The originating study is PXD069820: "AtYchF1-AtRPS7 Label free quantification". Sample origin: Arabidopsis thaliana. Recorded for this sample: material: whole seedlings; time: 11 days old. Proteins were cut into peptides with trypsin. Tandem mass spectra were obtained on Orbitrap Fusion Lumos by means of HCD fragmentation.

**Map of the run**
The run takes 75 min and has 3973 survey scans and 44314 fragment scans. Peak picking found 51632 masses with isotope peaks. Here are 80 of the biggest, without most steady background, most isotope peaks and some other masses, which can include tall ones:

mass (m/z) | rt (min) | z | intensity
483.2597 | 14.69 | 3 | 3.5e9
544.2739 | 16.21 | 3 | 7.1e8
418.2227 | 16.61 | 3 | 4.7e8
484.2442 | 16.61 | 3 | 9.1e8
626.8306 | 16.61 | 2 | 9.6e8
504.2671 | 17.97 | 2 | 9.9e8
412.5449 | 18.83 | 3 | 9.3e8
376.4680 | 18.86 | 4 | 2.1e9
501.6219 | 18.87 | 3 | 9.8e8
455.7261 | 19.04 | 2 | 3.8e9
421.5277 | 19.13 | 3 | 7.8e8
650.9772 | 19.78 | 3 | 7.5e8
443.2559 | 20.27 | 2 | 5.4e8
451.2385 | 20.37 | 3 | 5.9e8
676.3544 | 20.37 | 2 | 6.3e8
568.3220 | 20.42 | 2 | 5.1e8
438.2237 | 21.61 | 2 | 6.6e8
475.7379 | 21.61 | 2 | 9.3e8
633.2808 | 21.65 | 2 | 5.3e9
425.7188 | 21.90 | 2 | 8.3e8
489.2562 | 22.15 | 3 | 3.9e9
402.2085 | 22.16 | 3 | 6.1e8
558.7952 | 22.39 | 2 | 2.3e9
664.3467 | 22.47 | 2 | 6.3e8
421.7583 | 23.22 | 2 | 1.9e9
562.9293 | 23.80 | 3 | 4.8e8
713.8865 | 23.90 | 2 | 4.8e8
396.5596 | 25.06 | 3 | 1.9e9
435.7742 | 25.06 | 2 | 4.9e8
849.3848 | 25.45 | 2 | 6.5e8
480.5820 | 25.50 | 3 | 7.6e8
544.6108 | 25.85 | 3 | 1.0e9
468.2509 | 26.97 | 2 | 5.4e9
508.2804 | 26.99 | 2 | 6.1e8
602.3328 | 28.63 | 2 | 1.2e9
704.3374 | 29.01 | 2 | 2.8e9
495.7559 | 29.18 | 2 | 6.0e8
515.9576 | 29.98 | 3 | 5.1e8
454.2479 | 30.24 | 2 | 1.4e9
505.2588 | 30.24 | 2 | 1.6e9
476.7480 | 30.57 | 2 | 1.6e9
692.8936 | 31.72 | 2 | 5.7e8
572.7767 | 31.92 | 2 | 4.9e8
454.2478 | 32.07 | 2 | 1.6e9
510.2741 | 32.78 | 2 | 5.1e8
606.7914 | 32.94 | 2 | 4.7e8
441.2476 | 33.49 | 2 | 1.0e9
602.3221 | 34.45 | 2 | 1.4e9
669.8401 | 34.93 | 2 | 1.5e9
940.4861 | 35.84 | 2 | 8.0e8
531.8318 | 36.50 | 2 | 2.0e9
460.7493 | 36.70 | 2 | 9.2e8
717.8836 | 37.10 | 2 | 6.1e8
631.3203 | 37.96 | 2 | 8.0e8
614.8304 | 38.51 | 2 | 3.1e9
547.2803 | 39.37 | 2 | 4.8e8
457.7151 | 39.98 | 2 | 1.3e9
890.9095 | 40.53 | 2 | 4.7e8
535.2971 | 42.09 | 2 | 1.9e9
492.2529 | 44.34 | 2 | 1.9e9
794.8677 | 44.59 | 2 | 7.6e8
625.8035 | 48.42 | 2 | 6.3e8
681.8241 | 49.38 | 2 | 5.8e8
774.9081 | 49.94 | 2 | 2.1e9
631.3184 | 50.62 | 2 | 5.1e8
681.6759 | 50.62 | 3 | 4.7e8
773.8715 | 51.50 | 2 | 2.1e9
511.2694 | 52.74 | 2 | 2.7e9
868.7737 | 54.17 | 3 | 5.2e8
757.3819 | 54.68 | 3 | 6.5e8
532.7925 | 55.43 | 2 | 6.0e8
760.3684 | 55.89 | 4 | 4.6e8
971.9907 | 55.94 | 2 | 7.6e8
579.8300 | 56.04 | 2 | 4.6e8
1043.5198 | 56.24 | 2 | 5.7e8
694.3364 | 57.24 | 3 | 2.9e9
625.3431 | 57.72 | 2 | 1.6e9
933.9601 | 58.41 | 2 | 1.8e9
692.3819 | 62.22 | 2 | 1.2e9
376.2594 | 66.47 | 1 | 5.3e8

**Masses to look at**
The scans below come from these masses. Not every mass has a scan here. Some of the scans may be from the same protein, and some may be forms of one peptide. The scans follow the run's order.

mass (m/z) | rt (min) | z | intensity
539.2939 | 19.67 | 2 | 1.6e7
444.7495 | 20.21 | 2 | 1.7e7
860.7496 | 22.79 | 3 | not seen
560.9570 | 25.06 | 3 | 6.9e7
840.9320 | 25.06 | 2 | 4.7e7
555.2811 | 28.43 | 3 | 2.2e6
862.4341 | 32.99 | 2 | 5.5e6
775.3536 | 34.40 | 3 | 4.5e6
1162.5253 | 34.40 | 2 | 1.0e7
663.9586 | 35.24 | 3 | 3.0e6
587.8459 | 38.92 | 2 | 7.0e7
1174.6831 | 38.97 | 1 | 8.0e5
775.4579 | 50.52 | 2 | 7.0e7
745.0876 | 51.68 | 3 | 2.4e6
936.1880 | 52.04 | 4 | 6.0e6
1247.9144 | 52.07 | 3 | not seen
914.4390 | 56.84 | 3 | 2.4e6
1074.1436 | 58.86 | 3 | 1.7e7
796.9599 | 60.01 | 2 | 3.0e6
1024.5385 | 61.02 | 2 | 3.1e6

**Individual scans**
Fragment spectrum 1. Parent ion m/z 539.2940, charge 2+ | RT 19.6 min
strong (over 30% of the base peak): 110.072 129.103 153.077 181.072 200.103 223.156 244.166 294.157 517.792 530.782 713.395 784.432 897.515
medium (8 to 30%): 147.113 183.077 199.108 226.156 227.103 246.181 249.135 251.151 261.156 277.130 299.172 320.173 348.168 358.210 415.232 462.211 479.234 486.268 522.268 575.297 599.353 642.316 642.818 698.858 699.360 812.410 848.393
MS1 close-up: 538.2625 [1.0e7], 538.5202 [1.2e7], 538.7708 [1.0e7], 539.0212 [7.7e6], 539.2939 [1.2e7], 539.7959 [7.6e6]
Marked peaks: y1 = 147.11, y2 = 244.17, y3 = 358.21, y4 = 415.23, y5 = 486.27, y6 = 599.35, y7 = 713.40, y8 = 784.43, y9 = 897.52, b1 = 181.07, b2 = 294.16, b4 = 479.23, y1-H2O = 129.10, y2-H2O = 226.16, b4-NH3 = 462.21, b5-NH3 = 575.30, a1 = 153.08, prec-NH3++ = 530.78, internal IAN = 299.17, imm H = 110.07
Rank 1: [+43.0058]-HIANLAGNPK
ID confidence: 0.90
From: Bifunctional enolase 2/transcriptional activator (ENO2, P25696)

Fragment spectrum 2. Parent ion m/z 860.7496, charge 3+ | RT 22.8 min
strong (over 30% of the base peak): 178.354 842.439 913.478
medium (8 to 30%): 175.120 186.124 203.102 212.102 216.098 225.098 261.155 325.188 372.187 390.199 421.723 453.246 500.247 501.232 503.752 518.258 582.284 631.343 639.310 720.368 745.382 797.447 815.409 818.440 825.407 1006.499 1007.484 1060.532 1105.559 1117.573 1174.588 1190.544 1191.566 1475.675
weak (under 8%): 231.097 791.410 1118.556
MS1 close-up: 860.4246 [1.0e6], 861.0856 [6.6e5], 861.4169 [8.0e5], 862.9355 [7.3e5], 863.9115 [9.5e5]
Marked peaks: y2 = 261.16, y3 = 390.20, y4 = 518.26, y5 = 631.34, y6 = 745.38, y7 = 842.44, y7++ = 421.72, y8 = 913.48, y9 = 1060.53, y10 = 1117.57, y11 = 1174.59, y14 = 1475.68, b6 = 720.37, b7 = 791.41, b9 = 1006.50, b9++ = 503.75, b10 = 1105.56, b12++ = 639.31, y3-H2O = 372.19, y4-H2O = 500.25, y4-NH3 = 501.23, y7-NH3 = 825.41, internal PN = 212.10, internal TN = 216.10, internal PNI = 325.19, internal PNIQ = 453.25
Rank 1: KKYGQDATNVGDEGGFAPNIQENK
ID confidence: 0.99
From: Bifunctional enolase 2/transcriptional activator (ENO2, P25696)

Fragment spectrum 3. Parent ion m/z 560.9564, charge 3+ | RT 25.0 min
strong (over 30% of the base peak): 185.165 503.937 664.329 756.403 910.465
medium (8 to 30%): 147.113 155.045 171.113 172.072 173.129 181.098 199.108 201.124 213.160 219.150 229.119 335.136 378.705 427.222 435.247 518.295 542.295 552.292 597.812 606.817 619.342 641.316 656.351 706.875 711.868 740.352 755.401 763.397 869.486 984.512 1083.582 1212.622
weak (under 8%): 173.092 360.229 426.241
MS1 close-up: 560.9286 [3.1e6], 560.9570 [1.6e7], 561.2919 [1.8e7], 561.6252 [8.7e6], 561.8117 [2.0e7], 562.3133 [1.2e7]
Marked peaks: y1 = 147.11, y5 = 518.30, y6 = 619.34, y7 = 756.40, y7++ = 378.71, y8 = 869.49, y8++ = 435.25, y9 = 984.51, y10 = 1083.58, y10++ = 542.30, y11 = 1212.62, y11++ = 606.82, y12++ = 656.35, y13++ = 706.88, y14++ = 755.40, y14+++ = 503.94, b2 = 172.07, y8-H2O++ = 426.24, y11-H2O++ = 597.81, b2-NH3 = 155.05, internal GI = 171.11, internal TV-CO = 173.13, internal PT-H2O = 181.10, internal PT = 199.11, internal TV = 201.12, internal VE = 229.12, internal PTVE = 427.22, internal PTVEVD = 641.32
Rank 1: GNPTVEVDIHTSNGIK
ID confidence: 0.99
From: Bifunctional enolase 2/transcriptional activator (ENO2, P25696)
Likely also present: LVFVTNNSTK, 2+, precursor 561.81. Ions: b2 = 213.16, b3 = 360.23, y6 = 664.33, y7 = 763.40, y8 = 910.47

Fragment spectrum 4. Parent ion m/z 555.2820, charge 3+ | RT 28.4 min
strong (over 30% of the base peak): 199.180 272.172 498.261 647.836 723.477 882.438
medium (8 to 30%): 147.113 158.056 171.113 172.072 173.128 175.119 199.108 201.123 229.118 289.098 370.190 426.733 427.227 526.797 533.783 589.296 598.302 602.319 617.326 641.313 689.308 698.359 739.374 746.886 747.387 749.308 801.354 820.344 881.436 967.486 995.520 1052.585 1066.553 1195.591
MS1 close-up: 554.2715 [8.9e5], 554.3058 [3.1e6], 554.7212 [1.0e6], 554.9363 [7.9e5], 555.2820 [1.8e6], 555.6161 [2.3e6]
Compared with scan 3, the neutral mass is about 17.02 Da lighter. Recurring here: scan 3's b2 and y1. Moved by the same mass, divided by the ion's charge: scan 3's y6 to 602.32, y7 to 739.37, y7++ to 370.19, y8++ to 426.73, y9 to 967.49.
Marked peaks: y1 = 147.11, y6 = 602.32, y7 = 739.37, y7++ = 370.19, y8++ = 426.73, y9 = 967.49, y10 = 1066.55, y10++ = 533.78, y11 = 1195.59, y11++ = 598.30, y12++ = 647.84, y13++ = 698.36, y14++ = 746.89, y14+++ = 498.26, b2 = 172.07, y4-NH3++ = 199.11, y11-H2O++ = 589.30, internal PTVEVD = 641.31, y14++ iso1 = 747.39
Rank 1: GNPTVEVDIHTSN[-17.0265]GIK
ID confidence: 0.70
Close rivals: something else (0.30)
From: Bifunctional enolase 2/transcriptional activator (ENO2, P25696), if the peptide is right

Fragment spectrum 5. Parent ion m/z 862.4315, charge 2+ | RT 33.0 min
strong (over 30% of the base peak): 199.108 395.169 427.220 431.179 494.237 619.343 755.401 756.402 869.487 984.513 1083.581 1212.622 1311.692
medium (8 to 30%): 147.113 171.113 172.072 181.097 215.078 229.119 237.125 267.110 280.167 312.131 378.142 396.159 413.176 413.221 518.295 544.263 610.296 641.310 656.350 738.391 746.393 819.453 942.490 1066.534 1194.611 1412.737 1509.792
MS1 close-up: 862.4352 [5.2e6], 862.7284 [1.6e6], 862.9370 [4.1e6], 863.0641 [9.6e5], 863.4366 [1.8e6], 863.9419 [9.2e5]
Against scan 3, this peptide measures about 43.00 Da heavier. Shared peaks include that scan's y6, y7, y8, y9, y10, y11, y12++ and y14++. Moved by the same mass: scan 3's b2 to 215.08.
Marked peaks: y1 = 147.11, y5 = 518.30, y6 = 619.34, y7 = 756.40, y8 = 869.49, y9 = 984.51, y10 = 1083.58, y11 = 1212.62, y12 = 1311.69, y12++ = 656.35, y13 = 1412.74, y14 = 1509.79, y14++ = 755.40, b2 = 215.08, b3 = 312.13, b4 = 413.18, y7-H2O = 738.39, y11-H2O = 1194.61, y14-H2O++ = 746.39, b4-H2O = 395.17, b5-H2O = 494.24, b10-H2O++ = 544.26, internal GI = 171.11, internal NG = 172.07, internal PT-H2O = 181.10, internal PT = 199.11, internal VE = 229.12, internal PTVE = 427.22
Rank 1: [+43.0058]-GNPTVEVDIHTSNGIK
ID confidence: 0.90
From: Bifunctional enolase 2/transcriptional activator (ENO2, P25696)

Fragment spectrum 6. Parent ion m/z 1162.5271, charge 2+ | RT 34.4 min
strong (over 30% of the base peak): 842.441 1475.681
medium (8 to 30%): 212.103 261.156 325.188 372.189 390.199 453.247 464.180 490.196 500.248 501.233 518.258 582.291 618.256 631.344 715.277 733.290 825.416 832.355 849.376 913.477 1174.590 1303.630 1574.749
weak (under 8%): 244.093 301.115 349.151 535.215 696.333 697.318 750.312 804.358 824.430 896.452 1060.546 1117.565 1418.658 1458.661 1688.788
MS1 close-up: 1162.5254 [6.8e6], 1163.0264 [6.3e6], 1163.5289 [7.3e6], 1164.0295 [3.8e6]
Relative to scan 2, this peptide measures about 256.19 Da lighter. Shared peaks include scan 2's y4, y5, y7, y8, y9, y10, y11 and y14. Moved by the same mass: that scan's b6 to 464.18 (b4 here), b7 to 535.22 (b5 here), b9 to 750.31 (b7 here), b10 to 849.38 (b8 here).
Marked peaks: y2 = 261.16, y3 = 390.20, y4 = 518.26, y5 = 631.34, y7 = 842.44, y8 = 913.48, y9 = 1060.55, y10 = 1117.57, y11 = 1174.59, y12 = 1303.63, y13 = 1418.66, y14 = 1475.68, y15 = 1574.75, y16 = 1688.79, b3 = 349.15, b4 = 464.18, b5 = 535.22, b7 = 750.31, b8 = 849.38, y3-H2O = 372.19, y4-H2O = 500.25, y4-NH3 = 501.23, y7-H2O = 824.43, y7-NH3 = 825.42, y8-NH3 = 896.45, y14-NH3 = 1458.66, b6-H2O = 618.26, b8-NH3 = 832.36, internal PN = 212.10, internal QD = 244.09, internal GQD = 301.12, internal PNI = 325.19, internal PNIQ = 453.25, internal PNIQE = 582.29, internal PNIQEN = 696.33
Rank 1: YGQDATNVGDEGGFAPNIQENK
ID confidence: 0.99
From: Bifunctional enolase 2/transcriptional activator (ENO2, P25696)

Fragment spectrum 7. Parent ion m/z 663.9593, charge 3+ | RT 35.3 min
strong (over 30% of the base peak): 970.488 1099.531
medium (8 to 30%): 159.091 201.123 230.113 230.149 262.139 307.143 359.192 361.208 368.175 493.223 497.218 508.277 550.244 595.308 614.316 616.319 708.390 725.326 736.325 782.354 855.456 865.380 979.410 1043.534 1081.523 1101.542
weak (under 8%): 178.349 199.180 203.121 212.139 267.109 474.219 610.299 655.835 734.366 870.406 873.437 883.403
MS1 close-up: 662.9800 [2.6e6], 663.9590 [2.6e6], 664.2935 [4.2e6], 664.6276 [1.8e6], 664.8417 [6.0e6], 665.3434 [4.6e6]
Marked peaks: y2 = 307.14, y3 = 493.22, y4 = 550.24, y5 = 736.33, y7 = 979.41, b3 = 368.18, b4 = 497.22, b5 = 610.30, b6 = 725.33, b7 = 782.35, b8 = 883.40, y4-NH3++ = 267.11, a2 = 203.12, imm W = 159.09
Rank 1: MVHELDGTQNEWGWC[+57.0215]K
ID confidence: 0.99
From: Bifunctional enolase 2/transcriptional activator (ENO2, P25696)

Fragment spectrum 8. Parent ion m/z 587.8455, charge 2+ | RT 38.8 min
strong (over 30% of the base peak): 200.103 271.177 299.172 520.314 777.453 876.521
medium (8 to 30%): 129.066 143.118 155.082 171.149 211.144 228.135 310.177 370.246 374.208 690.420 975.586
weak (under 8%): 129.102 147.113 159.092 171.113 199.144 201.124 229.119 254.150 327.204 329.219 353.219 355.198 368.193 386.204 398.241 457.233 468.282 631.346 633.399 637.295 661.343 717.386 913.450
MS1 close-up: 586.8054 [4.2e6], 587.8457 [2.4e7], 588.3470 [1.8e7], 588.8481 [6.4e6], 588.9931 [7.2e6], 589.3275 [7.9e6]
Marked peaks: y1 = 147.11, y2 = 310.18, y4 = 520.31, y5 = 633.40, y6 = 690.42, y7 = 777.45, y8 = 876.52, y9 = 975.59, b2 = 129.07, b3 = 200.10, b4 = 299.17, b5 = 398.24, y1-H2O = 129.10, a4 = 271.18, a5 = 370.25, internal AV-CO = 143.12, internal AV = 171.11, internal VV-CO = 171.15, internal VV = 199.14, internal IP = 211.14, internal GAV = 228.14, internal GAVV = 327.20, internal SGIP = 355.20, internal PLY = 374.21
Rank 1: AGAVVSGIPLYK
ID confidence: 0.99
From: Bifunctional enolase 2/transcriptional activator (ENO2, P25696)

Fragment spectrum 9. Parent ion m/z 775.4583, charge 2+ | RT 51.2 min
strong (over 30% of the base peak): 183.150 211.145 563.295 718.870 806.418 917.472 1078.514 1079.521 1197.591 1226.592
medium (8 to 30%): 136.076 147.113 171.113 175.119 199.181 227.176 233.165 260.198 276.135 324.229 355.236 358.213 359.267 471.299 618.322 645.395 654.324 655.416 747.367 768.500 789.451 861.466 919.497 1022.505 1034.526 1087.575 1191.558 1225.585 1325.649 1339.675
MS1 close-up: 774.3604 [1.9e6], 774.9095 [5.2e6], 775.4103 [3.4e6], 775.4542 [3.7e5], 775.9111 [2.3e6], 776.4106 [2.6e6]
Marked peaks: y1 = 147.11, y7 = 655.42, y8 = 768.50, b2 = 171.11
Rank 1: AVGNVNNIIGPALIGK
ID confidence: 0.90
From: Bifunctional enolase 2/transcriptional activator (ENO2, P25696)
Likely also present: LPLFGC[+57.0215]TDSAQVLK, 2+, precursor 774.91. Ions: b2 = 211.15, y2 = 260.20, b3 = 324.23, y3 = 359.27, b4 = 471.30, y6 = 645.40, y8 = 861.47, y10 = 1078.51, y11 = 1225.59

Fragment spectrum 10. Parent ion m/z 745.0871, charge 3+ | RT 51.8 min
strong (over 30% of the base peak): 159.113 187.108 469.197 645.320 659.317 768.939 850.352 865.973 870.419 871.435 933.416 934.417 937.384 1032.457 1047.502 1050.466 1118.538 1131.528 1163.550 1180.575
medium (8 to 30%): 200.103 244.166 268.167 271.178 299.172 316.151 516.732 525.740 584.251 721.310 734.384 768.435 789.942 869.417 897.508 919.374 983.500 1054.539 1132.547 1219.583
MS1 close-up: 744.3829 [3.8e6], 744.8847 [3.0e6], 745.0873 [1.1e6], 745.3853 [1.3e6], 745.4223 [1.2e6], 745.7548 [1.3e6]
Marked peaks: y2 = 244.17, y9 = 897.51, y14++ = 789.94, b3 = 200.10, b4 = 299.17, a4 = 271.18
Rank 1: AGAVVSGIPLYK[+43.0058]HIANLAGNPK
ID confidence: 0.40
Close rivals: something else (0.60)
From: Bifunctional enolase 2/transcriptional activator (ENO2, P25696), if the peptide is right

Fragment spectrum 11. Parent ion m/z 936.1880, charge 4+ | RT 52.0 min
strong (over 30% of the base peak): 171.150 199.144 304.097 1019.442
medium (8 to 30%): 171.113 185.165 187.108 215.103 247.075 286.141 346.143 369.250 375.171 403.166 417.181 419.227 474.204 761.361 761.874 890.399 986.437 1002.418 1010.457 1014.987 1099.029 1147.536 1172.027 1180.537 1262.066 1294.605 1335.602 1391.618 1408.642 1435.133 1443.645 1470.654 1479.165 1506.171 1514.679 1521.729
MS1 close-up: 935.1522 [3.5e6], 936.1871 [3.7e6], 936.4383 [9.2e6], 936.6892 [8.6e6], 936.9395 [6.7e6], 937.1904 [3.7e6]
Marked peaks: y4 = 419.23, y7 = 761.36, y8 = 890.40, y9 = 1019.44, y10 = 1147.54, y11 = 1294.61, y12 = 1408.64, y13 = 1521.73, y17++ = 1014.99, y20++ = 1180.54, y21++ = 1262.07, y22++ = 1335.60, y24++ = 1443.65, y25++ = 1479.17, y25+++ = 986.44, y26++ = 1514.68, b2 = 199.14, b4 = 369.25, y9-NH3 = 1002.42, y12-NH3 = 1391.62, y20-NH3++ = 1172.03, y24-NH3++ = 1435.13, y25-NH3++ = 1470.65, y26-NH3++ = 1506.17, a2 = 171.15, internal IG = 171.11, internal DV-CO = 187.11, internal DV = 215.10, internal MD = 247.08, internal DVA = 286.14, internal GMD = 304.10, internal MDV = 346.14, internal GMDV = 403.17, internal IGMD = 417.18
Rank 1: VVIGMDVAASEFYSEDKTYDLNFKEENNNGSQK
ID confidence: 0.99
From: Bifunctional enolase 2/transcriptional activator (ENO2, P25696)

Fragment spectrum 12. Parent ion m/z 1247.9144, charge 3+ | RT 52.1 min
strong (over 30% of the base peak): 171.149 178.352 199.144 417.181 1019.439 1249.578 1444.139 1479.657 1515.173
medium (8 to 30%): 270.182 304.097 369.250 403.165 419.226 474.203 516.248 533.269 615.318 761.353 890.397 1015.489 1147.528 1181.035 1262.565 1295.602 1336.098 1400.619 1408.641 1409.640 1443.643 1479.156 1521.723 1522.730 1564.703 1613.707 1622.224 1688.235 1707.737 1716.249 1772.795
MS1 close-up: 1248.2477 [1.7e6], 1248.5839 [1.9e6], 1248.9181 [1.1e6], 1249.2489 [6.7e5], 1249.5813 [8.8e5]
The same neutral mass as scan 11, in a different charge state and at about the same time. Shared peaks include that scan's y7, y8, y9, y10, y12, y13, y24++ and y25++.
Marked peaks: y4 = 419.23, y5 = 533.27, y7 = 761.35, y8 = 890.40, y9 = 1019.44, y10 = 1147.53, y12 = 1408.64, y13 = 1521.72, y24++ = 1443.64, y25++ = 1479.16, b2 = 199.14, b4 = 369.25, b6 = 615.32, a2 = 171.15, internal VIG = 270.18, internal GMD = 304.10, internal GMDV = 403.17, internal IGMD = 417.18, y12 iso1 = 1409.64, y24++ iso1 = 1444.14, y13 iso1 = 1522.73
Rank 1: VVIGMDVAASEFYSEDKTYDLNFKEENNNGSQK
ID confidence: 0.90
From: Bifunctional enolase 2/transcriptional activator (ENO2, P25696)

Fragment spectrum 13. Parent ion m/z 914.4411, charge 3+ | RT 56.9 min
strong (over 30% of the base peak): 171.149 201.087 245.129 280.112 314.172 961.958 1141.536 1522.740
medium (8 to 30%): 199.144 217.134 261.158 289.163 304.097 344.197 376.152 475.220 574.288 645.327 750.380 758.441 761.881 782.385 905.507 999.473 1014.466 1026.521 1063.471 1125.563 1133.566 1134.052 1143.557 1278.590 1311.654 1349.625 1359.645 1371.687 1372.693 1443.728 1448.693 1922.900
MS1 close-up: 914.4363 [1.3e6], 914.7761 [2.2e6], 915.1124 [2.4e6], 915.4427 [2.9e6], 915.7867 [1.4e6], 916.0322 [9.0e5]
Marked peaks: y4++ = 261.16, y11 = 1359.65, y17++ = 1014.47, b2 = 199.14, y9-H2O = 1125.56, a2 = 171.15
Rank 1: VVIGMDVAASEFYSEDKTYDLNFK
ID confidence: 0.60
Close rivals: something else (0.40)
From: Bifunctional enolase 2/transcriptional activator (ENO2, P25696), if the peptide is right

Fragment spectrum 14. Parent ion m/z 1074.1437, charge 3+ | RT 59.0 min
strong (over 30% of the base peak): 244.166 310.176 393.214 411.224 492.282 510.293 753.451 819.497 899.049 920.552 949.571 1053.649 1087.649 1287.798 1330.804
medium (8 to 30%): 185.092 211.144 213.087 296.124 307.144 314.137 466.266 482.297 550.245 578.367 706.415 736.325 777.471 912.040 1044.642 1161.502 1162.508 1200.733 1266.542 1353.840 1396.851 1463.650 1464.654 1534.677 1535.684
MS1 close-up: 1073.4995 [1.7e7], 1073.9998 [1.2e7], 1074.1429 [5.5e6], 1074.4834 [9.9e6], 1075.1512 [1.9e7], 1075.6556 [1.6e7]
Against scan 7, the neutral mass is about 1230.55 Da heavier. Recurring here: scan 7's y2, y4 and y5.
Marked peaks: y2 = 307.14, y4 = 550.25, y5 = 736.33, b2 = 213.09, b3 = 314.14, b3-H2O = 296.12, a2 = 185.09
Rank 1: DPTQQTAIDNFMVHELDGTQNEWGWC[+57.0215]K
ID confidence: 0.60
Close rivals: something else (0.40)
From: Bifunctional enolase 2/transcriptional activator (ENO2, P25696), if the peptide is right

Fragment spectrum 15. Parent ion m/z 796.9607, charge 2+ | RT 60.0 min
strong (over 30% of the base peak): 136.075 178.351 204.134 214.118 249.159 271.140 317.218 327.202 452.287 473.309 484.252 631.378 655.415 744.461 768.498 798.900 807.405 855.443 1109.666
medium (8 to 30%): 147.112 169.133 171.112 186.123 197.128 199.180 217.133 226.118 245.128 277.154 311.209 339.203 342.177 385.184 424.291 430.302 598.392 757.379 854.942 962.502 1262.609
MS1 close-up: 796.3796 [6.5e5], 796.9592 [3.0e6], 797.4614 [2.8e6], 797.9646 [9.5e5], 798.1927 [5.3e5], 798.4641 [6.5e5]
Relative to scan 9, the neutral mass is about 43.00 Da heavier. Shared peaks include scan 9's y1, y7 and y8. Moved by the same mass: scan 9's b2 to 214.12.
Marked peaks: y1 = 147.11, y2 = 204.13, y3 = 317.22, y4 = 430.30, y6 = 598.39, y7 = 655.42, y8 = 768.50, y11 = 1109.67, b2 = 214.12, b3 = 271.14, b4 = 385.18, b5 = 484.25, b8-H2O = 807.41, a2 = 186.12, internal IG = 171.11, internal GPA = 226.12, internal IGPA = 339.20, internal NNI = 342.18, internal PALIG = 452.29
Rank 1: [+43.0058]-AVGNVNNIIGPALIGK
ID confidence: 0.90
From: Bifunctional enolase 2/transcriptional activator (ENO2, P25696)

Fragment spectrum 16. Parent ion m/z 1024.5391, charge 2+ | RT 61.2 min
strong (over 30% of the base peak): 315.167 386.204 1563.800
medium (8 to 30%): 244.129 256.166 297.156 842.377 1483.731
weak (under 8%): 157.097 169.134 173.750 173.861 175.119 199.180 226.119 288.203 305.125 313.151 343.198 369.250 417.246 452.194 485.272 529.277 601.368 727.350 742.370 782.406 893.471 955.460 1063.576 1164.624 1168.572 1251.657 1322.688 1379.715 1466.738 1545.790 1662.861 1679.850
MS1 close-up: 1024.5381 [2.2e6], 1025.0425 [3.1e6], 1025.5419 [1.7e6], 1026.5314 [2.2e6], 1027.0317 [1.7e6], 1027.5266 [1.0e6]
Marked peaks: y1 = 175.12, y2 = 288.20, y3 = 417.25, y5 = 601.37, y7 = 893.47, y9 = 1063.58, y10 = 1164.62, y11 = 1251.66, y12 = 1322.69, y13 = 1379.72, y14 = 1466.74, y15 = 1563.80, y15++ = 782.41, y16 = 1662.86, b2 = 244.13, b3 = 315.17, b4 = 386.20, b5 = 485.27, y15-H2O = 1545.79, b2-H2O = 226.12, b3-H2O = 297.16, internal PSGA = 313.15, internal TAAV = 343.20
Rank 1: [+43.0058]-VTAAVPSGASTGIYEALELR
ID confidence: 0.90
From: Bifunctional enolase 2/transcriptional activator (ENO2, P25696)

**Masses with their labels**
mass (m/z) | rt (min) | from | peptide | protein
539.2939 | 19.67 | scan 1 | [+43.0058]-HIANLAGNPK | ENO2
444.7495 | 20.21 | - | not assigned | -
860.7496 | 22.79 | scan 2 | KKYGQDATNVGDEGGFAPNIQENK | ENO2
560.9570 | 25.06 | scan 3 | GNPTVEVDIHTSNGIK | ENO2
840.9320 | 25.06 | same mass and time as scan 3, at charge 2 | GNPTVEVDIHTSNGIK | ENO2
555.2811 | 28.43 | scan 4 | GNPTVEVDIHTSN[-17.0265]GIK (uncertain) | ENO2, if the peptide is right
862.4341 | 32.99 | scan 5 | [+43.0058]-GNPTVEVDIHTSNGIK | ENO2
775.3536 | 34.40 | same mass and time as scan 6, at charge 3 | YGQDATNVGDEGGFAPNIQENK | ENO2
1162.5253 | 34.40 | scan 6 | YGQDATNVGDEGGFAPNIQENK | ENO2
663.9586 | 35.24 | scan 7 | MVHELDGTQNEWGWC[+57.0215]K | ENO2
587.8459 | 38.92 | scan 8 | AGAVVSGIPLYK | ENO2
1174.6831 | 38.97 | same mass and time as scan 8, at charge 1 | AGAVVSGIPLYK | ENO2
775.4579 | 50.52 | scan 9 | AVGNVNNIIGPALIGK | ENO2
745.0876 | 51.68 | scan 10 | AGAVVSGIPLYK[+43.0058]HIANLAGNPK (only a guess) | ENO2, if the peptide is right
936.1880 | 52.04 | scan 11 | VVIGMDVAASEFYSEDKTYDLNFKEENNNGSQK | ENO2
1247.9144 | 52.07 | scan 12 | VVIGMDVAASEFYSEDKTYDLNFKEENNNGSQK | ENO2
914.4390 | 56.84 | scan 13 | VVIGMDVAASEFYSEDKTYDLNFK (uncertain) | ENO2, if the peptide is right
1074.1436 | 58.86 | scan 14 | DPTQQTAIDNFMVHELDGTQNEWGWC[+57.0215]K (uncertain) | ENO2, if the peptide is right
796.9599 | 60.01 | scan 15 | [+43.0058]-AVGNVNNIIGPALIGK | ENO2
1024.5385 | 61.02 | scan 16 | [+43.0058]-VTAAVPSGASTGIYEALELR | ENO2

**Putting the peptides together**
- Scans 1, 2, 3, 5, 6, 7, 8, 9, 11, 12, 15 and 16: 9 peptides of Bifunctional enolase 2/transcriptional activator (ENO2, P25696). These scans cover residues 17-52, 66-81, 93-108, 126-147, 203-226 and 245-277 of its 444 residues. Scans 4, 10, 13 and 14 may belong here too.